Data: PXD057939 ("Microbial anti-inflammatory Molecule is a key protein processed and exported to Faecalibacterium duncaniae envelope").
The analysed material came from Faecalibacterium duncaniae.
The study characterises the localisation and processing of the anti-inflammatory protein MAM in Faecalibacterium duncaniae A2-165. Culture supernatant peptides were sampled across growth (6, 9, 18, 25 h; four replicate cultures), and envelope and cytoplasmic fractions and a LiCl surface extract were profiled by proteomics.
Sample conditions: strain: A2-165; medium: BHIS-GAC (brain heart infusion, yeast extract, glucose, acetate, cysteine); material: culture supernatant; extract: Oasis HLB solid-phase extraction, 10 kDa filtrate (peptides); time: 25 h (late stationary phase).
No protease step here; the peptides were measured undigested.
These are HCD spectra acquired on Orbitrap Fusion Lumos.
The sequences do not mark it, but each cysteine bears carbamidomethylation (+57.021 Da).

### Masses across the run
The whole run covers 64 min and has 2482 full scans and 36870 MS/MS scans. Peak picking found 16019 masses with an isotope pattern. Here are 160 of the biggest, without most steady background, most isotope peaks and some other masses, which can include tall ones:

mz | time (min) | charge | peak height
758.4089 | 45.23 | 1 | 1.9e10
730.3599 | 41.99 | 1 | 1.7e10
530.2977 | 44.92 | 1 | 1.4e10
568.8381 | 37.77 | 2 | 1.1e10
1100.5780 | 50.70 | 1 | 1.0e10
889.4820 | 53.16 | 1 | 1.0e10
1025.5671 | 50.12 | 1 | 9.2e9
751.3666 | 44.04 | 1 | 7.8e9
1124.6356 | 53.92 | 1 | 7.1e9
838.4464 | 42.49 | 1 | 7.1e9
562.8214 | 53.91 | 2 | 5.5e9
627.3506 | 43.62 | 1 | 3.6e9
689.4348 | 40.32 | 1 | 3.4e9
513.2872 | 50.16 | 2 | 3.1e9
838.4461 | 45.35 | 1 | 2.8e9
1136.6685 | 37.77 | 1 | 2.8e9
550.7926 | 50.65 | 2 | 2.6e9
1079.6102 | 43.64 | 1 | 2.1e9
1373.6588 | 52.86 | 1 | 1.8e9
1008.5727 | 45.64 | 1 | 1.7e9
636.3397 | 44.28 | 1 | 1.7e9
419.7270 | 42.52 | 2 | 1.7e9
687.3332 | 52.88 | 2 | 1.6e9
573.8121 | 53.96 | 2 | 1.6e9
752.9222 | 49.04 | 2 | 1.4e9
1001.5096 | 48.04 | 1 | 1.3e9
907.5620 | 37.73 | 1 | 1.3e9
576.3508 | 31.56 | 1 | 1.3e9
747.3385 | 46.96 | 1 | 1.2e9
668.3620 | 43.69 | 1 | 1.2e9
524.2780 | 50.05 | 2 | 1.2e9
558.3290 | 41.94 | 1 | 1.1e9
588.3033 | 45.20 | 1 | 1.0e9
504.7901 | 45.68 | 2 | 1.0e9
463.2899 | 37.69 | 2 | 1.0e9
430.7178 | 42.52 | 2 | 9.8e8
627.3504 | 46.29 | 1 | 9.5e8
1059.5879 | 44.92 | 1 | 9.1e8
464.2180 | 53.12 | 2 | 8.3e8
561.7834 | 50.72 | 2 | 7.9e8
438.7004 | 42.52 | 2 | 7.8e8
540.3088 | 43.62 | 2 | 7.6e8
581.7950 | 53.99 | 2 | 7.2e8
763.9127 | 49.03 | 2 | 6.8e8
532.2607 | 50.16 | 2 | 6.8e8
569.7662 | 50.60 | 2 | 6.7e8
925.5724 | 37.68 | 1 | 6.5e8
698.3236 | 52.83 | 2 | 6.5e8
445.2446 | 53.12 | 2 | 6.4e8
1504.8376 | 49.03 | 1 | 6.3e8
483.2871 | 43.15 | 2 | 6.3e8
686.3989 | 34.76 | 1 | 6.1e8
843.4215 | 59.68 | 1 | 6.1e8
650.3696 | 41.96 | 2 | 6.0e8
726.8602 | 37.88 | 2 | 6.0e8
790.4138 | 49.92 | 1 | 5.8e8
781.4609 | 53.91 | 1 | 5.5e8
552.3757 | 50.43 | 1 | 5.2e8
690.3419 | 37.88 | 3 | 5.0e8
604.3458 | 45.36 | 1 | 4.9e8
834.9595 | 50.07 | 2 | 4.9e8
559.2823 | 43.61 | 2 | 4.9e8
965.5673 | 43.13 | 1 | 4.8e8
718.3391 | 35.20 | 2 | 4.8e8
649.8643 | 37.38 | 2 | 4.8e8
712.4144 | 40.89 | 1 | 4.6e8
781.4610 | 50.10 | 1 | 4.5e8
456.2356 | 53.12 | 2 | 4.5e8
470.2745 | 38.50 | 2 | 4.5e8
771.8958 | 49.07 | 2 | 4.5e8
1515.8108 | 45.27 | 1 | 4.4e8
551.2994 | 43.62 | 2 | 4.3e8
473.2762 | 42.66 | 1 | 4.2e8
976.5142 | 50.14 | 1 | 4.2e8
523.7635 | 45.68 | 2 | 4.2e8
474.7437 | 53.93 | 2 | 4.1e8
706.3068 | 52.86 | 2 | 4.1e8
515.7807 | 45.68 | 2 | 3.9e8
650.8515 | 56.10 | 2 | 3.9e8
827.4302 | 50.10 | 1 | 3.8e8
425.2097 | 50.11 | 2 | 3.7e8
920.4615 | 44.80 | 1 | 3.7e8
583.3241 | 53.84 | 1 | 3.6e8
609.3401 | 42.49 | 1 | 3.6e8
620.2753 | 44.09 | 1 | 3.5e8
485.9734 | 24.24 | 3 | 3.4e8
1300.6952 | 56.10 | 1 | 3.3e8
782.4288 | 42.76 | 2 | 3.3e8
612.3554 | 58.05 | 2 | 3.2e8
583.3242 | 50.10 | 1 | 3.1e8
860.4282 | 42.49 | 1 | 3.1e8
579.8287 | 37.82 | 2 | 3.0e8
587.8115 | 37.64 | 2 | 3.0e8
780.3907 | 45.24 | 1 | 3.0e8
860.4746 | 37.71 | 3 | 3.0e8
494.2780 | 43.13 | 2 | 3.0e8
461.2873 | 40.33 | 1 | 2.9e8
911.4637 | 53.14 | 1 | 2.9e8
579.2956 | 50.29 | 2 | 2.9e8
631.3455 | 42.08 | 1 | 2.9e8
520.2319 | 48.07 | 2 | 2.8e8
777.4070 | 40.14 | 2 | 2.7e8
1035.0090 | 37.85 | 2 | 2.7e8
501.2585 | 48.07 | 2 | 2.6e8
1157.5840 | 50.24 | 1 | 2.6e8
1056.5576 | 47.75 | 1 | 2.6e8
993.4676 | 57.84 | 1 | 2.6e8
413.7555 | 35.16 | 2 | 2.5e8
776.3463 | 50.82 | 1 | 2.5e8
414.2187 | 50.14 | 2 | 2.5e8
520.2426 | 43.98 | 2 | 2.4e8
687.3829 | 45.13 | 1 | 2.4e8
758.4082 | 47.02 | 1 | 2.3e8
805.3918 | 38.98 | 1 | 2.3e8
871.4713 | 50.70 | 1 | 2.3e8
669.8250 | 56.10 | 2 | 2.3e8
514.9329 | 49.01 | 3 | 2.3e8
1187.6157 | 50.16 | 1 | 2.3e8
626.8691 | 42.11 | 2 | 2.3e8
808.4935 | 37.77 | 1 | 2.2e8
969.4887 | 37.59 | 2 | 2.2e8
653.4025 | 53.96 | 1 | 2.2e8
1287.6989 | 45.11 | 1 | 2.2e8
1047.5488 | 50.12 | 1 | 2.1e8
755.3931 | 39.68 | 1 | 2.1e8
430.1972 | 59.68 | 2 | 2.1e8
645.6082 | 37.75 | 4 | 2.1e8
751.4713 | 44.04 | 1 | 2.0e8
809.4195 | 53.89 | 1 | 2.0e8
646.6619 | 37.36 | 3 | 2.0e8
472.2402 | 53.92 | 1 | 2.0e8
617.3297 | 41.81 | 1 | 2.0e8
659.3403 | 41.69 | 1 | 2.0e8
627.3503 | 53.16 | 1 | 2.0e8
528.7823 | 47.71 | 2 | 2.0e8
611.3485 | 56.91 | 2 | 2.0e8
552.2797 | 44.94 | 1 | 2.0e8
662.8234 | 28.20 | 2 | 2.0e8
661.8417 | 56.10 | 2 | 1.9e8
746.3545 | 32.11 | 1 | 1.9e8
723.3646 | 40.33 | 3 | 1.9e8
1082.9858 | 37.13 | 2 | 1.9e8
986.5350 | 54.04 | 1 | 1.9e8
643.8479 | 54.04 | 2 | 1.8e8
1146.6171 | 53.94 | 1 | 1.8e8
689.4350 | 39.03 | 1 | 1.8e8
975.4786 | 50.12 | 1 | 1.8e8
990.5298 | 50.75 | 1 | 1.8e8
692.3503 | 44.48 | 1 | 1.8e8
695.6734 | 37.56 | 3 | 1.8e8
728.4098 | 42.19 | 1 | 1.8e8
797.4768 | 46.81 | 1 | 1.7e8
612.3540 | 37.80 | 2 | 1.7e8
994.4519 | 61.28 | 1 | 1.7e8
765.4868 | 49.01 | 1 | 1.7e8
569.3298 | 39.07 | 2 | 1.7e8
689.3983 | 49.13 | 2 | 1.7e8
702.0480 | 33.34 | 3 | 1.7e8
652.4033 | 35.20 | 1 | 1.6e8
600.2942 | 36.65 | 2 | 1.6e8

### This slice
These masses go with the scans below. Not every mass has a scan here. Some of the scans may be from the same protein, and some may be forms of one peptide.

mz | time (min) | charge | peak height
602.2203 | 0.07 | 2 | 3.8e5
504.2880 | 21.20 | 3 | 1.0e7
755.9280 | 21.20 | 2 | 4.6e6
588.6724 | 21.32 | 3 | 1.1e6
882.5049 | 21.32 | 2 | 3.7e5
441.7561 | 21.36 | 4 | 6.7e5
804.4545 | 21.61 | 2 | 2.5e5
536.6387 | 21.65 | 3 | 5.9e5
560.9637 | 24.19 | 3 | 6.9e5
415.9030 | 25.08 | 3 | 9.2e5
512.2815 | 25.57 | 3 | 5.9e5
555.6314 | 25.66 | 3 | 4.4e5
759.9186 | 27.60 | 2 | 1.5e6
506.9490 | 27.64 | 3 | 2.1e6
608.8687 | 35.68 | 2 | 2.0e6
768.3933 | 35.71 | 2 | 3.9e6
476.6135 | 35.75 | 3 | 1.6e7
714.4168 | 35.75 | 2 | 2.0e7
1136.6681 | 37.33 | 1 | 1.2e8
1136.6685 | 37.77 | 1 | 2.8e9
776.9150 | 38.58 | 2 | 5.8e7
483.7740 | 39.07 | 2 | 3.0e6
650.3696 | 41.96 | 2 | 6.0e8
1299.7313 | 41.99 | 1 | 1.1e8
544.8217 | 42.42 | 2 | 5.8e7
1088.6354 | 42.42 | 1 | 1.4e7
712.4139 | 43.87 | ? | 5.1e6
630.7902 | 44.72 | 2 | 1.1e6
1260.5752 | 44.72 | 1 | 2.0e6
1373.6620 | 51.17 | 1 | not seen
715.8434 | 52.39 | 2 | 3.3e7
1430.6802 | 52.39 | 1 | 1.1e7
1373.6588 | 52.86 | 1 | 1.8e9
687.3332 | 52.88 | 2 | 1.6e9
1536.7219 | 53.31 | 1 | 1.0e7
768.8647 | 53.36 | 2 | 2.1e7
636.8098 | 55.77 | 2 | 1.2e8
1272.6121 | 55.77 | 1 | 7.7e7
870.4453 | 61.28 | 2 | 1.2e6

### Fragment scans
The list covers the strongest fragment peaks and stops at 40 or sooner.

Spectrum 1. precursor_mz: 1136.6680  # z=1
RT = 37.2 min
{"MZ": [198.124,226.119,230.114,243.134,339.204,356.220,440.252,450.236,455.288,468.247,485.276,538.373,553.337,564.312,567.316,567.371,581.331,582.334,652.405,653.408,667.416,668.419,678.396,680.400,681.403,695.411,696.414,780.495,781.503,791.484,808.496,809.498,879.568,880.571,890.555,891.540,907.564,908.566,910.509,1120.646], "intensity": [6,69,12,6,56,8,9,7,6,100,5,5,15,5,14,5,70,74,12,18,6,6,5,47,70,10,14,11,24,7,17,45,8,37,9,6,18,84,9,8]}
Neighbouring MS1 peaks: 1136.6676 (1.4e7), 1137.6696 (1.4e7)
First choice: KVPQLEIVPN, 80%; or KVPQELIVPN, 10%
Protein: Alpha-S1-casein (CSN1S1, P02662, Bos taurus), a common contaminant, if the peptide is right
Identified fragments under the best match: [(230.114, "y2+ +PN"), (695.411, "b6+"), (808.496, "b7+ +I"), (907.564, "b8+ +V"), (678.396, "b6-NH3+"), (667.416, "a6+"), (780.495, "a7+"), (879.568, "a8+")]

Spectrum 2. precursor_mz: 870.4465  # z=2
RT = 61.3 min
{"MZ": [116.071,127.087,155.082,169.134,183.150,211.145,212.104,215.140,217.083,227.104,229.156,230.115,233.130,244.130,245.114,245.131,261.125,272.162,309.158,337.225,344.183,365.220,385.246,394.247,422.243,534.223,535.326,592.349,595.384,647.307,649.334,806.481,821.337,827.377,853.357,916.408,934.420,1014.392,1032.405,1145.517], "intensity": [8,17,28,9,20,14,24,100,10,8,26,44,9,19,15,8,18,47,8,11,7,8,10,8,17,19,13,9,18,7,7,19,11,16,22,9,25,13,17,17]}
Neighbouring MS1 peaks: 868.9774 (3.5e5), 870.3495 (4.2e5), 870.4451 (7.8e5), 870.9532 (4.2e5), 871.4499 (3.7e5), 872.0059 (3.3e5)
First choice: unknown

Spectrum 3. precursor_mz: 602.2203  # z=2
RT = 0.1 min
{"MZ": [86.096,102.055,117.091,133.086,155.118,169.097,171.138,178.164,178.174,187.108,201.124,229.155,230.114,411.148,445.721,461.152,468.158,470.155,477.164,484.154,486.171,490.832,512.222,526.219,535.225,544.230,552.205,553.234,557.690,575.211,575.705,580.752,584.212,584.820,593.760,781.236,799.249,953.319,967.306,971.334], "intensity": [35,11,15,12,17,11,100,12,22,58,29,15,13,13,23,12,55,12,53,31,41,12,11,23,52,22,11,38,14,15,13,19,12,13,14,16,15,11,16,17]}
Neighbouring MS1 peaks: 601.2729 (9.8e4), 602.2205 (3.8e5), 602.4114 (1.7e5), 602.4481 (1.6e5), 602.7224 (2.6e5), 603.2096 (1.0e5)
First choice: unknown

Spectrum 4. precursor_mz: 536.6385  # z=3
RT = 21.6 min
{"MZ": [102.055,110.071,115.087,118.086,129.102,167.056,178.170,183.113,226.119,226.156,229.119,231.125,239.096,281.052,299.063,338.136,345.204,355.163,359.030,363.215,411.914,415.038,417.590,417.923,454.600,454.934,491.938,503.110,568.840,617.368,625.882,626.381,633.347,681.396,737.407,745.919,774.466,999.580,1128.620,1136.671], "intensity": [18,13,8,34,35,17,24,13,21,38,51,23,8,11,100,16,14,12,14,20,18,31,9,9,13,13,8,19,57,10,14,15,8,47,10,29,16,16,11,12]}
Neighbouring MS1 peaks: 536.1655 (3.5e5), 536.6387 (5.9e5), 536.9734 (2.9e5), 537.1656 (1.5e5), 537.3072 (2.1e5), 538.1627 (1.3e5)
First choice: PKHPIKHQGLPQEV, 90%
Protein: Alpha-S1-casein (CSN1S1, P02662, Bos taurus), a common contaminant
Identified fragments: [(118.086, "y1+ +V"), (226.156, "b2+ +PK"), (363.215, "b3+ +H"), (1136.671, "b10+"), (568.840, "b10++"), (617.368, "b11++ +P"), (681.396, "b12++ +Q"), (745.919, "b13++ +E"), (229.119, "y2-H2O+"), (345.204, "b3-H2O+"), (737.407, "b13-NH3++"), (355.163, "internal PQE"), (102.055, "imm. E"), (110.071, "imm. H")]

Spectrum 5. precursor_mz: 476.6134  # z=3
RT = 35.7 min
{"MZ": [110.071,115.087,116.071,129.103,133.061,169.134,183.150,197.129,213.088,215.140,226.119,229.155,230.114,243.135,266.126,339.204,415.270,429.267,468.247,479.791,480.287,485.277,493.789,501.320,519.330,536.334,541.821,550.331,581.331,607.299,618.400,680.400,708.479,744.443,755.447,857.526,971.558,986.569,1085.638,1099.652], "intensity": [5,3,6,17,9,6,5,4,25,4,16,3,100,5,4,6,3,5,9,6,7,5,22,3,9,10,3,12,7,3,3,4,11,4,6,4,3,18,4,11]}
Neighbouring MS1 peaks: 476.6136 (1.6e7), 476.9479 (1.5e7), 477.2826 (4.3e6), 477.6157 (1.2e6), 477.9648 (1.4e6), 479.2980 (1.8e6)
First choice: KYKVPQLEIVPN, 99%
Protein: Alpha-S1-casein (CSN1S1, P02662, Bos taurus), a common contaminant
Identified fragments: [(133.061, "y1+ +N"), (230.114, "y2+ +P"), (519.330, "b4+"), (744.443, "b6+ +PQ"), (857.526, "b7+ +L"), (429.267, "b7++"), (986.569, "b8+ +E"), (493.789, "b8++"), (1099.652, "b9+ +I"), (550.331, "b9++"), (213.088, "y2-NH3+"), (501.320, "b4-H2O+"), (485.277, "b8-NH3++"), (541.821, "b9-NH3++"), (169.134, "internal VP-CO"), (197.129, "internal VP"), (215.140, "internal LE-CO"), (226.119, "internal PQ"), (243.135, "internal LE"), (339.204, "internal PQL"), (468.247, "internal PQLE"), (581.331, "internal PQLEI"), (680.400, "internal PQLEIV")]

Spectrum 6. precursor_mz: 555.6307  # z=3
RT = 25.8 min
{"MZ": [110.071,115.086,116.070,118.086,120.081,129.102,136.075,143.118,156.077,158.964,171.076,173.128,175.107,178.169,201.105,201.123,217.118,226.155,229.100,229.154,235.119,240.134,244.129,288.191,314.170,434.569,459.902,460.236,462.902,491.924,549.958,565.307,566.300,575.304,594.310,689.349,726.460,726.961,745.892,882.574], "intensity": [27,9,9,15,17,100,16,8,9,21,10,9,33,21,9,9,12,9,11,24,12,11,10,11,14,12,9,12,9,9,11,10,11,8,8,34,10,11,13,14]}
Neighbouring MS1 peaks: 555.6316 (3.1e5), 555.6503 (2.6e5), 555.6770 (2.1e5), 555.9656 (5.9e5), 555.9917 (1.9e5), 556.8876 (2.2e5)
First choice: KEGIHAQQKEPMIGV, 90%
Protein: Alpha-S1-casein (CSN1S1, P02662, Bos taurus), a common contaminant
Identified fragments: [(118.086, "y1+ +V"), (175.107, "y2+ +G"), (288.191, "y3+ +I"), (565.307, "b5+"), (575.304, "b10++"), (689.349, "b12++ +PM"), (745.892, "b13++ +I"), (240.134, "b2-H2O+"), (566.300, "b10-H2O++"), (549.958, "precursor-NH3+++"), (110.071, "imm. H")]

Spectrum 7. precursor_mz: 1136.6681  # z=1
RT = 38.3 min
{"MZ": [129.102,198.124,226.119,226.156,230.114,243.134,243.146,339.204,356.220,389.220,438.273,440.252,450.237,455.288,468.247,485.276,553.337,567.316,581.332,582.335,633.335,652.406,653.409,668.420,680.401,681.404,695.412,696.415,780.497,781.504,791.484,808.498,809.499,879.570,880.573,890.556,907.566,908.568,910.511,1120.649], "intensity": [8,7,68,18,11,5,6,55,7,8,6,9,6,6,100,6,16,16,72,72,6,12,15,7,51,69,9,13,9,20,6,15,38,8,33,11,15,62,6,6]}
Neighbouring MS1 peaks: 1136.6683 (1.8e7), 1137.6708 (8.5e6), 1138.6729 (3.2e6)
First choice: none found

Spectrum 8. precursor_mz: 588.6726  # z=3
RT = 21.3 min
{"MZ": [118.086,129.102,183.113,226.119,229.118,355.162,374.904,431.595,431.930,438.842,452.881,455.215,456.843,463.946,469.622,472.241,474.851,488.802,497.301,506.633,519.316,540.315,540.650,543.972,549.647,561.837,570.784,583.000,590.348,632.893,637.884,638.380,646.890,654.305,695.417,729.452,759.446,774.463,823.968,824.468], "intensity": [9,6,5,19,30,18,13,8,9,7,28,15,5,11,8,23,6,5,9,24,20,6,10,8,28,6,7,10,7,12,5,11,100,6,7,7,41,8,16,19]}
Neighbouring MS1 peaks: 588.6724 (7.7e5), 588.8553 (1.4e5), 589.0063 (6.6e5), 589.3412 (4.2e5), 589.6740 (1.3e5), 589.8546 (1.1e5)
Relative to scan 4, the neutral mass is about 156.10 Da heavier. The peaks in common include scan 4's y1+. Shifted by that mass, divided by the ion's charge: scan 4's b3+ to 519.316 (b4+ here), b10++ to 646.890 (b11++ here), b11++ to 695.417 (b12++ here), b12++ to 759.446 (b13++ here), b13++ to 823.968 (b14++ here).
First choice: RPKHPIKHQGLPQEV, 99%
Protein: Alpha-S1-casein (CSN1S1, P02662, Bos taurus), a common contaminant
Identified fragments: [(118.086, "y1+ +V"), (472.241, "y4+ +PQE"), (519.316, "b4+"), (729.452, "b6+ +PI"), (561.837, "b9++ +KHQ"), (590.348, "b10++ +G"), (646.890, "b11++ +L"), (695.417, "b12++ +P"), (759.446, "b13++ +Q"), (823.968, "b14++ +E"), (229.118, "y2-H2O+"), (455.215, "y4-NH3+"), (488.802, "b8-H2O++"), (637.884, "b11-H2O++"), (638.380, "b11-NH3++"), (583.000, "precursor-NH3+++"), (226.119, "internal PQ"), (355.162, "internal PQE"), (824.468, "b14++ iso1")]

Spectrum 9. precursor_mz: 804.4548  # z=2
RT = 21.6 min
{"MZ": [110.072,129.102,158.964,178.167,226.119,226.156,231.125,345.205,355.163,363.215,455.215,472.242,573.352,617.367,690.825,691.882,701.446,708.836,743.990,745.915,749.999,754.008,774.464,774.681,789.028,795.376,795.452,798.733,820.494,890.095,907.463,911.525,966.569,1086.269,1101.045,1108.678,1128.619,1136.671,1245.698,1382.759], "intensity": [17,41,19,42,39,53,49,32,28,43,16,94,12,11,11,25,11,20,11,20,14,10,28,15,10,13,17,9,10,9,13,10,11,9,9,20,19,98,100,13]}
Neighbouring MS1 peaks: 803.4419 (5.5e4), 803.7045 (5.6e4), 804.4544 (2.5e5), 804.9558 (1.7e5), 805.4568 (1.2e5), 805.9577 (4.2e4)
The same neutral mass as scan 4, in a different charge state and at about the same time. Recurring here: that scan's b2+, b3+, b10+, b11++ and b13++.
First choice: PKHPIKHQGLPQEV, 99%
Protein: Alpha-S1-casein (CSN1S1, P02662, Bos taurus), a common contaminant
Identified fragments: [(472.242, "y4+"), (907.463, "y8+"), (1245.698, "y11+ +PIK"), (1382.759, "y12+ +H"), (691.882, "y12++"), (226.156, "b2+ +PK"), (363.215, "b3+ +H"), (573.352, "b5+ +PI"), (701.446, "b6+ +K"), (966.569, "b8+ +HQ"), (1136.671, "b10+ +GL"), (617.367, "b11++ +P"), (745.915, "b13++ +QE"), (455.215, "y4-NH3+"), (345.205, "b3-H2O+"), (820.494, "b7-H2O+"), (1108.678, "a10+"), (795.452, "precursor-H2O++"), (226.119, "internal PQ"), (355.163, "internal PQE"), (110.072, "imm. H")]

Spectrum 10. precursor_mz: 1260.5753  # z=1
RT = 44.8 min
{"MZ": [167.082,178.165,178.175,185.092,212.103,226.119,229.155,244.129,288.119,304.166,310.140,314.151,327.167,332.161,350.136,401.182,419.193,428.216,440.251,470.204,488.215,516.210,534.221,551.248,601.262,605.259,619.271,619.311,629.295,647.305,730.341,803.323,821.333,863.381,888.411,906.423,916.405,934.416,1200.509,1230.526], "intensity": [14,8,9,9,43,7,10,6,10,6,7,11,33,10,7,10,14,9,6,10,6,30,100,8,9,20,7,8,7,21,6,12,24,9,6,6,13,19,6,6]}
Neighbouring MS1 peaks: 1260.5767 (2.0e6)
First choice: TDAPSFSDIPNP, 90%
Protein: Alpha-S1-casein (CSN1S1, P02662, Bos taurus), a common contaminant
Identified fragments: [(327.167, "y3+ +PNP"), (440.251, "y4+ +I"), (288.119, "b3+ +TDA"), (619.271, "b6+ +PSF"), (821.333, "b8+ +SD"), (934.416, "b9+ +I"), (212.103, "y2-H2O+"), (601.262, "b6-H2O+"), (803.323, "b8-H2O+"), (916.405, "b9-H2O+"), (906.423, "a9+"), (314.151, "internal PSF-H2O"), (332.161, "internal PSF"), (350.136, "internal FSD"), (419.193, "internal PSFS"), (534.221, "internal PSFSD"), (647.305, "internal PSFSDI")]

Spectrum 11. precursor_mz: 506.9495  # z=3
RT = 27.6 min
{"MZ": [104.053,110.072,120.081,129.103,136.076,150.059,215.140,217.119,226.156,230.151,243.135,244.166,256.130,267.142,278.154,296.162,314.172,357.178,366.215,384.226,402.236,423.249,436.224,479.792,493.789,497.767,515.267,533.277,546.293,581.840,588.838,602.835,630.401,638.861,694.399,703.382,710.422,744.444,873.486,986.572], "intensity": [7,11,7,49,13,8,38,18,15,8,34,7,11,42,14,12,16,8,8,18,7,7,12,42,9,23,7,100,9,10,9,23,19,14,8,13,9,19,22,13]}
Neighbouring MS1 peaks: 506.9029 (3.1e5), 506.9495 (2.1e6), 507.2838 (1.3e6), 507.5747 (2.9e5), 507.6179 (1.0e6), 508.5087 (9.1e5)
First choice: LENPKKYIPGTKM, 99%
Protein: Cytochrome c (CYCS, P62894, Bos taurus), a common contaminant
Identified fragments: [(150.059, "y1+ +M"), (278.154, "y2+ +K"), (436.224, "y4+ +GT"), (533.277, "y5+ +P"), (267.142, "y5++"), (581.840, "y10++"), (638.861, "y11++ +N"), (703.382, "y12++ +E"), (243.135, "b2+ +LE"), (357.178, "b3+ +N"), (710.422, "b6+ +PKK"), (873.486, "b7+ +Y"), (986.572, "b8+ +I"), (493.789, "b8++"), (515.267, "y5-H2O+"), (215.140, "a2+"), (226.156, "internal PK"), (230.151, "internal TK"), (256.130, "internal PGT"), (384.226, "internal PGTK"), (630.401, "internal PKKYI"), (104.053, "imm. M"), (136.076, "imm. Y")]

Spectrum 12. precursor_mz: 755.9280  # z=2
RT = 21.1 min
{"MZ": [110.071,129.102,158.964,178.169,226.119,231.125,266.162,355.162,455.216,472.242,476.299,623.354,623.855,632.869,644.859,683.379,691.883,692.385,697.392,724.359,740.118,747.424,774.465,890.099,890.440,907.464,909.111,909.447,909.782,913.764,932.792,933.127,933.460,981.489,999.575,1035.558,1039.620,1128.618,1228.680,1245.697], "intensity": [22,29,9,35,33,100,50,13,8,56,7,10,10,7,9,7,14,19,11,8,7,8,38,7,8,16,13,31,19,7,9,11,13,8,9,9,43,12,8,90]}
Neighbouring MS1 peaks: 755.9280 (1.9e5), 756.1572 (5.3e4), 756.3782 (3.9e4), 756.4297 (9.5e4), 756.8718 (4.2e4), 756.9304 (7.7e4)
Against scan 4, the neutral mass is about 97.05 Da lighter. Moved by the same mass, divided by the ion's charge: that scan's b3+ to 266.162 (b2+ here), b10+ to 1039.620 (b9+ here), b12++ to 632.869 (b11++ here), b13++ to 697.392 (b12++ here).
First choice: KHPIKHQGLPQEV, 99%
Protein: Alpha-S1-casein (CSN1S1, P02662, Bos taurus), a common contaminant
Identified fragments: [(472.242, "y4+"), (907.464, "y8+"), (1035.558, "y9+ +K"), (1245.697, "y11+ +PI"), (623.354, "y11++"), (691.883, "y12++ +H"), (266.162, "b2+ +KH"), (476.299, "b4+ +PI"), (1039.620, "b9+"), (632.869, "b11++ +PQ"), (697.392, "b12++ +E"), (455.216, "y4-NH3+"), (890.440, "y8-NH3+"), (1228.680, "y11-NH3+"), (747.424, "precursor-NH3++"), (226.119, "internal PQ"), (355.162, "internal PQE"), (110.071, "imm. H"), (623.855, "y11++ iso1"), (692.385, "y12++ iso1")]

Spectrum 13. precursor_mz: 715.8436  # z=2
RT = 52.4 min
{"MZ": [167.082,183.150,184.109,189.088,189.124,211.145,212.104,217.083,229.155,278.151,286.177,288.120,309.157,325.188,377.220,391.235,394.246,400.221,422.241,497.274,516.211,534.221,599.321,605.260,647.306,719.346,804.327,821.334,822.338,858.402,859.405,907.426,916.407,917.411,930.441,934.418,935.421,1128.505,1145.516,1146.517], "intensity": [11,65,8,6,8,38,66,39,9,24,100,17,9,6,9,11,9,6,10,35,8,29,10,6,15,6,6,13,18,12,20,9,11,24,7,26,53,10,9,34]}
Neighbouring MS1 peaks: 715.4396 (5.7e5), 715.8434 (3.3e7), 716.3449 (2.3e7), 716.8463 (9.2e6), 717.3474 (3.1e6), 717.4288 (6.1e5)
Relative to scan 10, this peptide measures about 170.10 Da heavier. Recurring here: scan 10's b3+, b8+ and b9+. Moved by the same mass: scan 10's y3+ to 497.274 (y5+ here).
First choice: TDAPSFSDIPNPIG, 99%
Protein: Alpha-S1-casein (CSN1S1, P02662, Bos taurus), a common contaminant
Identified fragments: [(189.124, "y2+ +IG"), (286.177, "y3+ +P"), (400.221, "y4+ +N"), (497.274, "y5+ +P"), (217.083, "b2+ +TD"), (288.120, "b3+ +A"), (821.334, "b8+"), (934.418, "b9+ +I"), (1145.516, "b11+ +PN"), (916.407, "b9-H2O+"), (189.088, "a2+"), (309.157, "internal PNP"), (325.188, "internal IPN"), (422.241, "internal IPNP"), (534.221, "internal PSFSD"), (647.306, "internal PSFSDI")]

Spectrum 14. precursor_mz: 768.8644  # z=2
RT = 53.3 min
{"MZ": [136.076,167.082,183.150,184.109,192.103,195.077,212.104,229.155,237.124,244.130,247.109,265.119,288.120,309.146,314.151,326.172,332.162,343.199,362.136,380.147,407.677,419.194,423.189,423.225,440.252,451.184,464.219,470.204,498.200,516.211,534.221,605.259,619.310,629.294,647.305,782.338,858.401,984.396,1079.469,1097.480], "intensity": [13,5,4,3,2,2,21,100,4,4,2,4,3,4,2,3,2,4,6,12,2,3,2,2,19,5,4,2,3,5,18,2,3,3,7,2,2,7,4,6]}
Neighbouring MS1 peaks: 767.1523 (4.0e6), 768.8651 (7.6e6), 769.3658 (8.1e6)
First choice: YTDAPSFSDIPNPI, 99%
Protein: Alpha-S1-casein (CSN1S1, P02662, Bos taurus), a common contaminant
Identified fragments: [(229.155, "y2+ +PI"), (343.199, "y3+ +N"), (440.252, "y4+ +P"), (265.119, "b2+ +YT"), (380.147, "b3+ +D"), (451.184, "b4+ +A"), (782.338, "b7+ +PSF"), (984.396, "b9+ +SD"), (1097.480, "b10+ +I"), (326.172, "y3-NH3+"), (423.225, "y4-NH3+"), (247.109, "b2-H2O+"), (362.136, "b3-H2O+"), (1079.469, "b10-H2O+"), (237.124, "a2+"), (423.189, "a4+"), (184.109, "internal PN-CO"), (212.104, "internal PN"), (288.120, "internal TDA"), (314.151, "internal PSF-H2O"), (332.162, "internal PSF"), (419.194, "internal PSFS"), (534.221, "internal PSFSD"), (647.305, "internal PSFSDI"), (136.076, "imm. Y")]

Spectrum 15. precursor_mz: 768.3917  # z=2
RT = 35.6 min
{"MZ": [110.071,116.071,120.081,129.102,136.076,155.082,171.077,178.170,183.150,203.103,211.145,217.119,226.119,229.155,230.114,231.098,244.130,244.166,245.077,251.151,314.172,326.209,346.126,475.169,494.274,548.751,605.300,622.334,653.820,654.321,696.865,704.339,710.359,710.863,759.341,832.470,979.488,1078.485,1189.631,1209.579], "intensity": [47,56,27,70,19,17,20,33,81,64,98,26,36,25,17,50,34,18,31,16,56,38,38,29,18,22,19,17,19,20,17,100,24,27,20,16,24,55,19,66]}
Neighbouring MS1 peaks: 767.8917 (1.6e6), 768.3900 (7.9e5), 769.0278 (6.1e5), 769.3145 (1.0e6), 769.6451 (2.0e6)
First choice: not identified

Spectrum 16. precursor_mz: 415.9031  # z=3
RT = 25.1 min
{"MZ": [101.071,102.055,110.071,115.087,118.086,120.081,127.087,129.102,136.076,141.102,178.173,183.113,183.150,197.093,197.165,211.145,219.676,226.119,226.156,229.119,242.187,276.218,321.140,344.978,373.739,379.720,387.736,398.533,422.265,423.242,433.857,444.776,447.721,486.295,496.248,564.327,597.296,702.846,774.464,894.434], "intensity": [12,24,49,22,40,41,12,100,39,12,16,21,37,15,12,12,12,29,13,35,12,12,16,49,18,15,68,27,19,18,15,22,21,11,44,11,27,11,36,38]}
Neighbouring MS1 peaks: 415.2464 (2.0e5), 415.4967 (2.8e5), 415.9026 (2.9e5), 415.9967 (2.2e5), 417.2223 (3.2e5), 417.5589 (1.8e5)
Compared with scan 4, this peptide measures about 362.21 Da lighter. The peaks in common include scan 4's y1+. Moved by the same mass, divided by the ion's charge: scan 4's b10+ to 774.464 (b7+ here), b10++ to 387.736 (b7++ here).
First choice: PIKHQGLPQEV, 80%
Protein: Alpha-S1-casein (CSN1S1, P02662, Bos taurus), a common contaminant, if the peptide is right
Identified fragments: [(118.086, "y1+ +V"), (211.145, "b2+ +PI"), (774.464, "b7+"), (387.736, "b7++"), (229.119, "y2-H2O+"), (183.150, "a2+"), (101.071, "imm. Q"), (102.055, "imm. E"), (110.071, "imm. H")]

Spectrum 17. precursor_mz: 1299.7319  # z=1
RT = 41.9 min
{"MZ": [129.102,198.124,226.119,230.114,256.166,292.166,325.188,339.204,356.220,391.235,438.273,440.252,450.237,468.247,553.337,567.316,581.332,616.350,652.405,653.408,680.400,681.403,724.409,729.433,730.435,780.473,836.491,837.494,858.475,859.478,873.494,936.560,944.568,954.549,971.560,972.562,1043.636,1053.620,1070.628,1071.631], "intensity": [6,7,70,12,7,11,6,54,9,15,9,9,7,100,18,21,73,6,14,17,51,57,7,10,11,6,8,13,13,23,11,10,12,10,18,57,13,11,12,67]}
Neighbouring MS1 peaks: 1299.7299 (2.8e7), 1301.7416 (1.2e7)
Compared with scan 5, this peptide measures about 128.09 Da lighter. The peaks in common include scan 5's y2+. Moved by the same mass: that scan's b4+ to 391.235 (b3+ here), b6+ to 616.350 (b5+ here), b7+ to 729.433 (b6+ here), b8+ to 858.475 (b7+ here), b9+ to 971.560 (b8+ here).
First choice: YKVPQLEIVPN, 90%
Protein: Alpha-S1-casein (CSN1S1, P02662, Bos taurus), a common contaminant
Identified fragments: [(230.114, "y2+ +PN"), (292.166, "b2+ +YK"), (391.235, "b3+ +V"), (616.350, "b5+ +PQ"), (729.433, "b6+ +L"), (858.475, "b7+ +E"), (971.560, "b8+ +I"), (1070.628, "b9+ +V")]

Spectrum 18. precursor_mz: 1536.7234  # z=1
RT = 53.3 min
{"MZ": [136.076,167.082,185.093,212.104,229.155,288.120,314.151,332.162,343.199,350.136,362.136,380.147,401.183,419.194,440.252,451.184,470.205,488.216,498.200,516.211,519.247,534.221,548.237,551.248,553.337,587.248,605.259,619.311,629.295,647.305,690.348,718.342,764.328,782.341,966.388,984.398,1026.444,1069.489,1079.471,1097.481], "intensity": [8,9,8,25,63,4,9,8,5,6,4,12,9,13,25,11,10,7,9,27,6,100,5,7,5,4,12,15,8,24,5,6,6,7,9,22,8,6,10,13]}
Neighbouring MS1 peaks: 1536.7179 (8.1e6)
Same neutral mass as scan 14, in a different charge state and at about the same time. The peaks in common include scan 14's b3+, b4+, b7+, b9+, b10+, y2+, y3+ and y4+.
First choice: YTDAPSFSDIPNPI, 99%
Protein: Alpha-S1-casein (CSN1S1, P02662, Bos taurus), a common contaminant
Identified fragments: [(229.155, "y2+ +PI"), (343.199, "y3+ +N"), (440.252, "y4+ +P"), (553.337, "y5+ +I"), (380.147, "b3+ +YTD"), (451.184, "b4+ +A"), (548.237, "b5+ +P"), (782.341, "b7+ +SF"), (984.398, "b9+ +SD"), (1097.481, "b10+ +I"), (764.328, "b7-H2O+"), (966.388, "b9-H2O+"), (1079.471, "b10-H2O+"), (1069.489, "a10+"), (288.120, "internal TDA"), (314.151, "internal PSF-H2O"), (332.162, "internal PSF"), (350.136, "internal FSD"), (419.194, "internal PSFS"), (534.221, "internal PSFSD"), (647.305, "internal PSFSDI"), (136.076, "imm. Y")]

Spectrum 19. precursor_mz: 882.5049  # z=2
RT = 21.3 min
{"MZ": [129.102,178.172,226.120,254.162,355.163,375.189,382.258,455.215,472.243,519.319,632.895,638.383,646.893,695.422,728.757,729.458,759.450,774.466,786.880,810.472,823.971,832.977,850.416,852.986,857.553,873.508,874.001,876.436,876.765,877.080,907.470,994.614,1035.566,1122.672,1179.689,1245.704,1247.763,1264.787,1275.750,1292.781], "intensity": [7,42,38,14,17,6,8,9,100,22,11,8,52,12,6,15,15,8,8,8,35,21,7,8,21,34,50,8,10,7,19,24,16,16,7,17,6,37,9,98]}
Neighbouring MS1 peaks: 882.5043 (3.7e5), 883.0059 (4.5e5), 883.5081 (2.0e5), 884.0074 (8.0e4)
Same neutral mass as scan 8, in a different charge state and at about the same time. Shared peaks include that scan's b4+, b6+, b11++, b12++, b13++, b14++ and y4+.
First choice: RPKHPIKHQGLPQEV, 99%
Protein: Alpha-S1-casein (CSN1S1, P02662, Bos taurus), a common contaminant
Identified fragments: [(375.189, "y3+ +QEV"), (472.243, "y4+ +P"), (907.470, "y8+"), (1035.566, "y9+ +K"), (1245.704, "y11+ +PI"), (254.162, "b2+ +RP"), (382.258, "b3+ +K"), (519.319, "b4+ +H"), (729.458, "b6+ +PI"), (857.553, "b7+ +K"), (994.614, "b8+ +H"), (1122.672, "b9+ +Q"), (1179.689, "b10+ +G"), (1292.781, "b11+ +L"), (646.893, "b11++"), (695.422, "b12++ +P"), (759.450, "b13++ +Q"), (823.971, "b14++ +E"), (455.215, "y4-NH3+"), (1275.750, "b11-NH3+"), (638.383, "b11-NH3++"), (1264.787, "a11+"), (873.508, "precursor-H2O++"), (874.001, "precursor-NH3++"), (226.120, "internal PQ"), (355.163, "internal PQE")]

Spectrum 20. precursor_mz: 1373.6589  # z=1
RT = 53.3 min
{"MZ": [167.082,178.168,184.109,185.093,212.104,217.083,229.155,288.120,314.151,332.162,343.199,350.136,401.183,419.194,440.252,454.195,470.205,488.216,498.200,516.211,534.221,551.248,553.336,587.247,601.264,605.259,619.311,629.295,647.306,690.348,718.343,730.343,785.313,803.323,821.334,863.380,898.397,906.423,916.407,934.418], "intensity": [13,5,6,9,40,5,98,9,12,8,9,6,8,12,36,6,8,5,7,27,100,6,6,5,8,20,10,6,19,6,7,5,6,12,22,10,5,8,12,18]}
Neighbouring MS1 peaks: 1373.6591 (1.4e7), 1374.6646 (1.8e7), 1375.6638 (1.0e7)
Against scan 13, this peptide measures about 57.02 Da lighter. The peaks in common include that scan's b2+, b3+, b8+ and b9+. Shifted by that mass: that scan's y3+ to 229.155 (y2+ here), y4+ to 343.199 (y3+ here), y5+ to 440.252 (y4+ here).
First choice: TDAPSFSDIPNPI, 99%
Protein: Alpha-S1-casein (CSN1S1, P02662, Bos taurus), a common contaminant
Identified fragments: [(229.155, "y2+ +PI"), (343.199, "y3+ +N"), (440.252, "y4+ +P"), (553.336, "y5+ +I"), (217.083, "b2+ +TD"), (288.120, "b3+ +A"), (821.334, "b8+"), (934.418, "b9+ +I"), (601.264, "b6-H2O+"), (803.323, "b8-H2O+"), (916.407, "b9-H2O+"), (906.423, "a9+"), (314.151, "internal PSF-H2O"), (332.162, "internal PSF"), (350.136, "internal FSD"), (419.194, "internal PSFS"), (534.221, "internal PSFSD"), (647.306, "internal PSFSDI")]

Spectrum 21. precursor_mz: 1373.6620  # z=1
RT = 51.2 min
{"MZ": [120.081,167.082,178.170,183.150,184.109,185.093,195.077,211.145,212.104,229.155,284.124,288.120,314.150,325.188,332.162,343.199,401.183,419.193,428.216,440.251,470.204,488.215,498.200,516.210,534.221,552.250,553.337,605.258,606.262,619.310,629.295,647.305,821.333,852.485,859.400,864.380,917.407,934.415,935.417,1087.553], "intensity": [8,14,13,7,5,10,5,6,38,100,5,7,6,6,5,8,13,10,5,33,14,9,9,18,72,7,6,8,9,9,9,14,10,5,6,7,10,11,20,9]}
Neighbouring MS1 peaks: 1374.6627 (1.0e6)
The same precursor as scan 20, but 2 min earlier. The peaks in common include that scan's b3+, b8+, b9+, y2+, y3+, y4+ and y5+.
First choice: TDAPSFSDIPNPI, 90%
Protein: Alpha-S1-casein (CSN1S1, P02662, Bos taurus), a common contaminant
Identified fragments: [(229.155, "y2+ +PI"), (343.199, "y3+ +N"), (440.251, "y4+ +P"), (553.337, "y5+ +I"), (288.120, "b3+ +TDA"), (821.333, "b8+"), (934.415, "b9+ +I"), (211.145, "y2-H2O+"), (325.188, "y3-H2O+"), (284.124, "internal DAP"), (314.150, "internal PSF-H2O"), (332.162, "internal PSF"), (419.193, "internal PSFS"), (534.221, "internal PSFSD"), (647.305, "internal PSFSDI"), (120.081, "imm. F")]

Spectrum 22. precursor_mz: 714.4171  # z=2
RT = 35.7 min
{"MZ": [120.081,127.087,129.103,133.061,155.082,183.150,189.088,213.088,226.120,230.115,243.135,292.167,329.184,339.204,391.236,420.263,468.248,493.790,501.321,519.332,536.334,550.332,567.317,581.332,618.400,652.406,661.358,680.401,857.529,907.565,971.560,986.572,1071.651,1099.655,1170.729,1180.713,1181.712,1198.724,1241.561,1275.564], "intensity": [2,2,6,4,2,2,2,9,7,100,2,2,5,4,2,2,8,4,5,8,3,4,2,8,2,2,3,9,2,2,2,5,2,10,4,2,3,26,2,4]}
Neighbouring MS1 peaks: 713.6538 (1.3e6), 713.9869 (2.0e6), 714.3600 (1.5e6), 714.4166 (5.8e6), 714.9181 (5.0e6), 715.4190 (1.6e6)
Same neutral mass as scan 5, at another charge and at about the same time. Recurring here: that scan's b4+, b7+, b8+, b8++, b9+, b9++, y1+ and y2+.
First choice: KYKVPQLEIVPN, 99%
Protein: Alpha-S1-casein (CSN1S1, P02662, Bos taurus), a common contaminant
Identified fragments: [(133.061, "y1+ +N"), (230.115, "y2+ +P"), (329.184, "y3+ +V"), (292.167, "b2+ +KY"), (420.263, "b3+ +K"), (519.332, "b4+ +V"), (857.529, "b7+ +PQL"), (986.572, "b8+ +E"), (493.790, "b8++"), (1099.655, "b9+ +I"), (550.332, "b9++"), (1198.724, "b10+ +V"), (213.088, "y2-NH3+"), (501.321, "b4-H2O+"), (1180.713, "b10-H2O+"), (1170.729, "a10+"), (226.120, "internal PQ"), (243.135, "internal LE"), (339.204, "internal PQL"), (391.236, "internal YKV"), (468.248, "internal PQLE"), (581.332, "internal PQLEI"), (680.401, "internal PQLEIV"), (1181.712, "b10-H2O+ iso1")]

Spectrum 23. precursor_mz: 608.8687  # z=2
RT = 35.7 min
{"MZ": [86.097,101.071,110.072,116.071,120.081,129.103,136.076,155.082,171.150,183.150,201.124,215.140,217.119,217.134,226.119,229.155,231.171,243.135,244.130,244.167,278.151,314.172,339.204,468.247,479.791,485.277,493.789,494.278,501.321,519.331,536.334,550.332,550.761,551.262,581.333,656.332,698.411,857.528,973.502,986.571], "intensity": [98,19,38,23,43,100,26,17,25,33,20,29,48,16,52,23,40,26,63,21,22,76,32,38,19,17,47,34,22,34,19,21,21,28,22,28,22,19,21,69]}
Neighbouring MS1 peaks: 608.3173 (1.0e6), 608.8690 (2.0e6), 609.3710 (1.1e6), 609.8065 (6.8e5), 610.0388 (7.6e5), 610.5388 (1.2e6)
Against scan 5, this peptide measures about 211.10 Da lighter. The peaks in common include that scan's b4+, b7+, b8+, b8++ and b9++.
First choice: KYKVPQLEIV, 90%
Protein: Alpha-S1-casein (CSN1S1, P02662, Bos taurus), a common contaminant
Identified fragments: [(231.171, "y2+ +IV"), (698.411, "y6+"), (519.331, "b4+"), (857.528, "b7+ +PQL"), (986.571, "b8+ +E"), (493.789, "b8++"), (550.332, "b9++ +I"), (501.321, "b4-H2O+"), (485.277, "b8-NH3++"), (339.204, "internal PQL"), (468.247, "internal PQLE"), (581.333, "internal PQLEI"), (86.097, "imm. L/I"), (101.071, "imm. Q"), (136.076, "imm. Y")]

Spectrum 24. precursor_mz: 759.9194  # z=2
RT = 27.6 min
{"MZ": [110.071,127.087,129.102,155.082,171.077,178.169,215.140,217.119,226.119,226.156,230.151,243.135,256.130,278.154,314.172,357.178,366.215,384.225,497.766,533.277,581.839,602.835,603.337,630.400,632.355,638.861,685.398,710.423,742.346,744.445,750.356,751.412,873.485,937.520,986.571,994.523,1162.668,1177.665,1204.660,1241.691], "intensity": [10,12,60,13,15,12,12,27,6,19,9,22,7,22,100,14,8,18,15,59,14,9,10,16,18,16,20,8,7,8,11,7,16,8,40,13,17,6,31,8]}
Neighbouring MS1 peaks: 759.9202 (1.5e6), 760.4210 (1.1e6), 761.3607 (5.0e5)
Same neutral mass as scan 11, at another charge and at about the same time. Shared peaks include scan 11's b3+, b6+, b7+, b8+, y2+, y5+, y10++ and y11++.
First choice: LENPKKYIPGTKM, 99%
Protein: Cytochrome c (CYCS, P62894, Bos taurus), a common contaminant
Identified fragments: [(278.154, "y2+ +KM"), (533.277, "y5+ +PGT"), (937.520, "y8+ +KYI"), (1162.668, "y10+ +PK"), (581.839, "y10++"), (638.861, "y11++ +N"), (243.135, "b2+ +LE"), (357.178, "b3+ +N"), (710.423, "b6+ +PKK"), (873.485, "b7+ +Y"), (986.571, "b8+ +I"), (1241.691, "b11+ +PGT"), (685.398, "b12++ +K"), (215.140, "a2+"), (751.412, "precursor-NH3++"), (256.130, "internal PGT"), (384.225, "internal PGTK"), (630.400, "internal PKKYI")]

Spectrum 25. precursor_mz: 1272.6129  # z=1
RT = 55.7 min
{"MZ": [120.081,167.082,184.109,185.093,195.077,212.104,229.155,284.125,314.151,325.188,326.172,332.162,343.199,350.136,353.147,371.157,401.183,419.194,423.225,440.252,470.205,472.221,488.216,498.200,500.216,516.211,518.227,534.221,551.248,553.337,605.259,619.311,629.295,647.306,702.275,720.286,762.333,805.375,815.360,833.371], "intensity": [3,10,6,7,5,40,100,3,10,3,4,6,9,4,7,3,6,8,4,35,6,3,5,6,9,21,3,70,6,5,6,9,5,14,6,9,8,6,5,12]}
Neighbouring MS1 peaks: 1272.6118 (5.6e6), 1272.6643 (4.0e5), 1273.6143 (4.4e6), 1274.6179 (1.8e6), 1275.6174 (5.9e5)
Against scan 20, the neutral mass is about 101.05 Da lighter. Recurring here: that scan's y2+, y3+, y4+ and y5+. Moved by the same mass: that scan's b8+ to 720.286 (b7+ here), b9+ to 833.371 (b8+ here).
First choice: DAPSFSDIPNPI, 99%
Protein: Alpha-S1-casein (CSN1S1, P02662, Bos taurus), a common contaminant
Identified fragments: [(229.155, "y2+ +PI"), (343.199, "y3+ +N"), (440.252, "y4+ +P"), (553.337, "y5+ +I"), (284.125, "b3+ +DAP"), (371.157, "b4+ +S"), (518.227, "b5+ +F"), (605.259, "b6+ +S"), (720.286, "b7+ +D"), (833.371, "b8+ +I"), (325.188, "y3-H2O+"), (702.275, "b7-H2O+"), (815.360, "b8-H2O+"), (805.375, "a8+"), (167.082, "internal PS-H2O"), (184.109, "internal PN-CO"), (185.093, "internal PS"), (212.104, "internal PN"), (314.151, "internal PSF-H2O"), (326.172, "internal DIP"), (332.162, "internal PSF"), (350.136, "internal FSD"), (419.194, "internal PSFS"), (534.221, "internal PSFSD"), (647.306, "internal PSFSDI"), (120.081, "imm. F")]

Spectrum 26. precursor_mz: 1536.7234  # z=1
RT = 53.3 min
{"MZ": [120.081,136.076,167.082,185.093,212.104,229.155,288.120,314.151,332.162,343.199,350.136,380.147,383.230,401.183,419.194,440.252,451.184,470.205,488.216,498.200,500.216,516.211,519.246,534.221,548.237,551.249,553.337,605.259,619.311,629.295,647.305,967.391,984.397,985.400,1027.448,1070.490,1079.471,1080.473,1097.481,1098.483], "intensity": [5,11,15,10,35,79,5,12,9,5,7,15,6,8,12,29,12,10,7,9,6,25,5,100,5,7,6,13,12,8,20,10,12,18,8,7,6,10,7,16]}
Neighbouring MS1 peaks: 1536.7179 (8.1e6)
Same precursor as scan 18 and at about the same time. Recurring here: that scan's b4+, b5+, b9+, b10+, y2+, y3+, y4+ and y5+.
First choice: YTDAPSFSDIPNPI, 99%
Protein: Alpha-S1-casein (CSN1S1, P02662, Bos taurus), a common contaminant
Identified fragments: [(229.155, "y2+ +PI"), (343.199, "y3+ +N"), (440.252, "y4+ +P"), (553.337, "y5+ +I"), (380.147, "b3+ +YTD"), (451.184, "b4+ +A"), (548.237, "b5+ +P"), (984.397, "b9+"), (1097.481, "b10+ +I"), (1079.471, "b10-H2O+"), (288.120, "internal TDA"), (314.151, "internal PSF-H2O"), (332.162, "internal PSF"), (350.136, "internal FSD"), (419.194, "internal PSFS"), (534.221, "internal PSFSD"), (647.305, "internal PSFSDI"), (120.081, "imm. F"), (136.076, "imm. Y")]

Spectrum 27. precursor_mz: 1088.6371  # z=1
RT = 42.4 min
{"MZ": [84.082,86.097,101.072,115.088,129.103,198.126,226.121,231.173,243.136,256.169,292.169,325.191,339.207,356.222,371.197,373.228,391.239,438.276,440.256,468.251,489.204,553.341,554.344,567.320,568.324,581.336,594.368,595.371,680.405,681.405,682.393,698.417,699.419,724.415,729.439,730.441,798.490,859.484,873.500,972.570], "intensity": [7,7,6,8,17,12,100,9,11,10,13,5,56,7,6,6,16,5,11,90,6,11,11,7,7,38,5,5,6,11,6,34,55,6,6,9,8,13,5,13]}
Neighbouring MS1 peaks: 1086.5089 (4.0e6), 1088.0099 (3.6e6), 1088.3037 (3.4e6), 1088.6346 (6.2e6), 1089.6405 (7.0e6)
Compared with scan 23, this peptide measures about 128.09 Da lighter. Recurring here: that scan's y2+ and y6+. Moved by the same mass: scan 23's b4+ to 391.239 (b3+ here), b7+ to 729.439 (b6+ here).
First choice: YKVPQLEIV, 90%
Protein: Alpha-S1-casein (CSN1S1, P02662, Bos taurus), a common contaminant
Identified fragments: [(231.173, "y2+ +IV"), (698.417, "y6+"), (292.169, "b2+ +YK"), (391.239, "b3+ +V"), (729.439, "b6+ +PQL"), (680.405, "y6-H2O+"), (84.082, "imm. K-NH3"), (86.097, "imm. L/I"), (101.072, "imm. Q")]

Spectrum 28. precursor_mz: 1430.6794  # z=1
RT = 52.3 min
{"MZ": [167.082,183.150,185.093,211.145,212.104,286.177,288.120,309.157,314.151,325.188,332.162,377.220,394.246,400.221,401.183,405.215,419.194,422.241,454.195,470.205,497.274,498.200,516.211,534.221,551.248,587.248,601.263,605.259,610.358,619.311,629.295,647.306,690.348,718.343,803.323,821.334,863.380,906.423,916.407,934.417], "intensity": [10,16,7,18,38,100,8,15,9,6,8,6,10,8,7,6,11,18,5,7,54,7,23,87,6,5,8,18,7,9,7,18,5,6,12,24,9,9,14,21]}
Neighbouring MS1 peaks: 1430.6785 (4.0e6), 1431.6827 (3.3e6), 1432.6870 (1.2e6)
The same neutral mass as scan 13, in a different charge state and at about the same time. Shared peaks include scan 13's b3+, b8+, b9+, y3+, y4+ and y5+.
First choice: TDAPSFSDIPNPIG, 90%
Protein: Alpha-S1-casein (CSN1S1, P02662, Bos taurus), a common contaminant
Identified fragments: [(286.177, "y3+ +PIG"), (400.221, "y4+ +N"), (497.274, "y5+ +P"), (610.358, "y6+ +I"), (288.120, "b3+ +TDA"), (821.334, "b8+"), (934.417, "b9+ +I"), (803.323, "b8-H2O+"), (916.407, "b9-H2O+"), (906.423, "a9+"), (309.157, "internal PNP"), (314.151, "internal PSF-H2O"), (325.188, "internal IPN"), (332.162, "internal PSF"), (419.194, "internal PSFS"), (422.241, "internal IPNP"), (534.221, "internal PSFSD"), (647.306, "internal PSFSDI")]

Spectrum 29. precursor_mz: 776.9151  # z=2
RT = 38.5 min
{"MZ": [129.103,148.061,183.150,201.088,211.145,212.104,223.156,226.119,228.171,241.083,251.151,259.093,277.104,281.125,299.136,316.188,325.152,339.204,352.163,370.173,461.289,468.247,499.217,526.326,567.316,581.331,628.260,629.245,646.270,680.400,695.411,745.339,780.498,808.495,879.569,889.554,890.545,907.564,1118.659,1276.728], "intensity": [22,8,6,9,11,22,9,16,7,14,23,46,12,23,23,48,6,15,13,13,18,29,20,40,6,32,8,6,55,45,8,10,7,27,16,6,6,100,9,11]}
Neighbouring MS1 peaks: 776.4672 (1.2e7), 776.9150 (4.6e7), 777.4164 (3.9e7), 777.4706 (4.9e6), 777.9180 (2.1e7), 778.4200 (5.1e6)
First choice: KVPQLEIVPNSAEE, 99%
Protein: Alpha-S1-casein (CSN1S1, P02662, Bos taurus), a common contaminant
Identified fragments: [(148.061, "y1+ +E"), (277.104, "y2+ +E"), (646.270, "y6+"), (745.339, "y7+ +V"), (228.171, "b2+ +KV"), (695.411, "b6+"), (808.495, "b7+ +I"), (907.564, "b8+ +V"), (1118.659, "b10+ +PN"), (1276.728, "b12+ +SA"), (259.093, "y2-H2O+"), (628.260, "y6-H2O+"), (629.245, "y6-NH3+"), (211.145, "b2-NH3+"), (889.554, "b8-H2O+"), (890.545, "b8-NH3+"), (780.498, "a7+"), (879.569, "a8+"), (201.088, "internal AE"), (212.104, "internal PN"), (226.119, "internal PQ"), (281.125, "internal PNS-H2O"), (299.136, "internal PNS"), (339.204, "internal PQL"), (370.173, "internal PNSA"), (468.247, "internal PQLE"), (499.217, "internal PNSAE"), (581.331, "internal PQLEI"), (680.400, "internal PQLEIV")]

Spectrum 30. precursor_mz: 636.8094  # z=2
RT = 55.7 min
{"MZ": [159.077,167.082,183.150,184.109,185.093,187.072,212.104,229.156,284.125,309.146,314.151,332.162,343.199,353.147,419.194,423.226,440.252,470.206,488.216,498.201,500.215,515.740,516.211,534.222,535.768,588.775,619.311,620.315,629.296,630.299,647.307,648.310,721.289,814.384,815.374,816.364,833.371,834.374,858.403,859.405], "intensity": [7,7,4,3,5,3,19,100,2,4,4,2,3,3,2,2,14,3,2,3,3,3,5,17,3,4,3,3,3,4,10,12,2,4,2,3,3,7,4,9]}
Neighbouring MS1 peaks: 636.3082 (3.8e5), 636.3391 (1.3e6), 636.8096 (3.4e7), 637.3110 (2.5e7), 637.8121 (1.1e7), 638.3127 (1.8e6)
The same neutral mass as scan 25, in a different charge state and at about the same time. The peaks in common include that scan's b3+, b8+, y2+, y3+ and y4+.
First choice: DAPSFSDIPNPI, 90%
Protein: Alpha-S1-casein (CSN1S1, P02662, Bos taurus), a common contaminant
Identified fragments: [(229.156, "y2+ +PI"), (343.199, "y3+ +N"), (440.252, "y4+ +P"), (187.072, "b2+ +DA"), (284.125, "b3+ +P"), (833.371, "b8+"), (423.226, "y4-NH3+"), (353.147, "b4-H2O+"), (500.215, "b5-H2O+"), (159.077, "a2+"), (167.082, "internal PS-H2O"), (184.109, "internal PN-CO"), (185.093, "internal PS"), (212.104, "internal PN"), (314.151, "internal PSF-H2O"), (332.162, "internal PSF"), (419.194, "internal PSFS"), (534.222, "internal PSFSD"), (647.307, "internal PSFSDI")]

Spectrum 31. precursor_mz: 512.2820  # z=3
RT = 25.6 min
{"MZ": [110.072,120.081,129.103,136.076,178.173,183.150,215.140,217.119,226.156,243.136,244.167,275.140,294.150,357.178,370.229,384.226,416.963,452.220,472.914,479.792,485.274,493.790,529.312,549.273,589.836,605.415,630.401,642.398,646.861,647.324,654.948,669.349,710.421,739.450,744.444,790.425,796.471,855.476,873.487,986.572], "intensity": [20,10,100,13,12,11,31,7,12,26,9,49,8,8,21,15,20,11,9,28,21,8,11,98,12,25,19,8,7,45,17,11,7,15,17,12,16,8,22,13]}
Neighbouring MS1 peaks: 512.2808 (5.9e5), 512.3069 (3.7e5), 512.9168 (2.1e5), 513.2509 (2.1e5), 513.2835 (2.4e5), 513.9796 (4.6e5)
Against scan 11, this peptide measures about 16.00 Da heavier. The peaks in common include scan 11's b2+, b3+, b6+, b7+, b8+ and b8++. Shifted by that mass, divided by the ion's charge: that scan's y2+ to 294.150, y4+ to 452.220, y5+ to 549.273, y5++ to 275.140, y10++ to 589.836.
First choice: LENPKKYIPGTKM[+15.9949], 99%
Protein: Cytochrome c (CYCS, P62894, Bos taurus), a common contaminant
Identified fragments: [(294.150, "y2+ +KM[+15.9949]"), (452.220, "y4+ +GT"), (549.273, "y5+ +P"), (275.140, "y5++"), (589.836, "y10++"), (646.861, "y11++ +N"), (243.136, "b2+ +LE"), (357.178, "b3+ +N"), (710.421, "b6+ +PKK"), (873.487, "b7+ +Y"), (986.572, "b8+ +I"), (493.790, "b8++"), (855.476, "b7-H2O+"), (485.274, "b8-NH3++"), (215.140, "a2+"), (226.156, "internal PK"), (384.226, "internal PGTK"), (630.401, "internal PKKYI"), (136.076, "imm. Y")]

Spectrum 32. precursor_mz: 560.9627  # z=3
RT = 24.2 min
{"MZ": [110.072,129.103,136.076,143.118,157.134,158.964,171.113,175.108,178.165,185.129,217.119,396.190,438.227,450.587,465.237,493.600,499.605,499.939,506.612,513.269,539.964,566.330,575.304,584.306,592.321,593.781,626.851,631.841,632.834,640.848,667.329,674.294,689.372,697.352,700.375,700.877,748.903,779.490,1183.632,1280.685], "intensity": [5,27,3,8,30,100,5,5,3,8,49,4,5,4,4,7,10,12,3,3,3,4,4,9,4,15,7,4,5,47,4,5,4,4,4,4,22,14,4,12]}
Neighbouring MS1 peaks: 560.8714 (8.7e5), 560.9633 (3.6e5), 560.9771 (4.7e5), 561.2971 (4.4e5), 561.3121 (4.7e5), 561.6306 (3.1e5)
Against scan 6, this peptide measures about 16.00 Da heavier. The peaks in common include that scan's b10++ and y2+. Moved by the same mass, divided by the ion's charge: scan 6's b12++ to 697.352.
First choice: KEGIHAQQKEPM[+15.9949]IGV, 60%
Protein: Alpha-S1-casein (CSN1S1, P02662, Bos taurus), a common contaminant, if the peptide is right
Identified fragments: [(175.108, "y2+ +GV"), (575.304, "b10++"), (697.352, "b12++ +PM[+15.9949]"), (438.227, "b8-NH3++"), (110.072, "imm. H")]

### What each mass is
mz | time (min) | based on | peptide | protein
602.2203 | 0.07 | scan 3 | unlabelled | -
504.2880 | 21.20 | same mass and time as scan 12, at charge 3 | KHPIKHQGLPQEV | CSN1S1 of Bos taurus, a contaminant
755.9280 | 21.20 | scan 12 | KHPIKHQGLPQEV | CSN1S1 of Bos taurus, a contaminant
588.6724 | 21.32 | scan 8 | RPKHPIKHQGLPQEV | CSN1S1 of Bos taurus, a contaminant
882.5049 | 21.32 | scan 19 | RPKHPIKHQGLPQEV | CSN1S1 of Bos taurus, a contaminant
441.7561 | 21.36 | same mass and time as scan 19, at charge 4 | RPKHPIKHQGLPQEV | CSN1S1 of Bos taurus, a contaminant
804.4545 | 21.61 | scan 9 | PKHPIKHQGLPQEV | CSN1S1 of Bos taurus, a contaminant
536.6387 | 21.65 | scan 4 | PKHPIKHQGLPQEV | CSN1S1 of Bos taurus, a contaminant
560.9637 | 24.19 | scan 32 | KEGIHAQQKEPM[+15.9949]IGV (uncertain) | CSN1S1 of Bos taurus, a contaminant, if the peptide is right
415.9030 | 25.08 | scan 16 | PIKHQGLPQEV (uncertain) | CSN1S1 of Bos taurus, a contaminant, if the peptide is right
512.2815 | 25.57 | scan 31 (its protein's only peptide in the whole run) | LENPKKYIPGTKM[+15.9949] | CYCS of Bos taurus, a contaminant (rests on one peptide)
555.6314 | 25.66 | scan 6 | KEGIHAQQKEPMIGV | CSN1S1 of Bos taurus, a contaminant
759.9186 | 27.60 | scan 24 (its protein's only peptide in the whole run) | LENPKKYIPGTKM | CYCS of Bos taurus, a contaminant (rests on one peptide)
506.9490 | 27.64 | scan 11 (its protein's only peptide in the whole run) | LENPKKYIPGTKM | CYCS of Bos taurus, a contaminant (rests on one peptide)
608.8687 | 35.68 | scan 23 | KYKVPQLEIV | CSN1S1 of Bos taurus, a contaminant
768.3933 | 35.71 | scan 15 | unlabelled | -
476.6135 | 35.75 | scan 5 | KYKVPQLEIVPN | CSN1S1 of Bos taurus, a contaminant
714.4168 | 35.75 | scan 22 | KYKVPQLEIVPN | CSN1S1 of Bos taurus, a contaminant
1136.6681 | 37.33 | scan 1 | KVPQLEIVPN (uncertain) | CSN1S1 of Bos taurus, a contaminant, if the peptide is right
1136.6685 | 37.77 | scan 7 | unlabelled | -
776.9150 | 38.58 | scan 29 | KVPQLEIVPNSAEE | CSN1S1 of Bos taurus, a contaminant
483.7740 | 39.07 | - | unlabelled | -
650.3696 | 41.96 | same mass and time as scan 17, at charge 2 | YKVPQLEIVPN | CSN1S1 of Bos taurus, a contaminant
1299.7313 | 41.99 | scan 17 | YKVPQLEIVPN | CSN1S1 of Bos taurus, a contaminant
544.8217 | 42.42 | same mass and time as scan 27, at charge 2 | YKVPQLEIV | CSN1S1 of Bos taurus, a contaminant
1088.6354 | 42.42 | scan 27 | YKVPQLEIV | CSN1S1 of Bos taurus, a contaminant
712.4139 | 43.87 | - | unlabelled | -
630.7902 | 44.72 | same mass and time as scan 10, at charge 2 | TDAPSFSDIPNP | CSN1S1 of Bos taurus, a contaminant
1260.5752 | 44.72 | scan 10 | TDAPSFSDIPNP | CSN1S1 of Bos taurus, a contaminant
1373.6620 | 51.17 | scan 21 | TDAPSFSDIPNPI | CSN1S1 of Bos taurus, a contaminant
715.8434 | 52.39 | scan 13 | TDAPSFSDIPNPIG | CSN1S1 of Bos taurus, a contaminant
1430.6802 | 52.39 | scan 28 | TDAPSFSDIPNPIG | CSN1S1 of Bos taurus, a contaminant
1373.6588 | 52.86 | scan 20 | TDAPSFSDIPNPI | CSN1S1 of Bos taurus, a contaminant
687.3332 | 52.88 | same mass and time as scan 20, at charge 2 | TDAPSFSDIPNPI | CSN1S1 of Bos taurus, a contaminant
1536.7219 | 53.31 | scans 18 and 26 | YTDAPSFSDIPNPI | CSN1S1 of Bos taurus, a contaminant
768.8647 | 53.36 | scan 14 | YTDAPSFSDIPNPI | CSN1S1 of Bos taurus, a contaminant
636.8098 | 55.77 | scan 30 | DAPSFSDIPNPI | CSN1S1 of Bos taurus, a contaminant
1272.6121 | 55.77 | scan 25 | DAPSFSDIPNPI | CSN1S1 of Bos taurus, a contaminant
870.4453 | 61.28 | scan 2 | unlabelled | -

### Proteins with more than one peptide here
- Scans 4, 5, 6, 8, 9, 10, 12, 13, 14, 17, 18, 19, 20, 21, 22, 23, 25, 26, 27, 28, 29 and 30: 14 peptides of Alpha-S1-casein (CSN1S1, P02662, Bos taurus), a common contaminant. These scans cover residues 16-30, 118-133, 139-153 and 188-202 of its 214 residues. Scans 1, 16 and 32 may belong here too.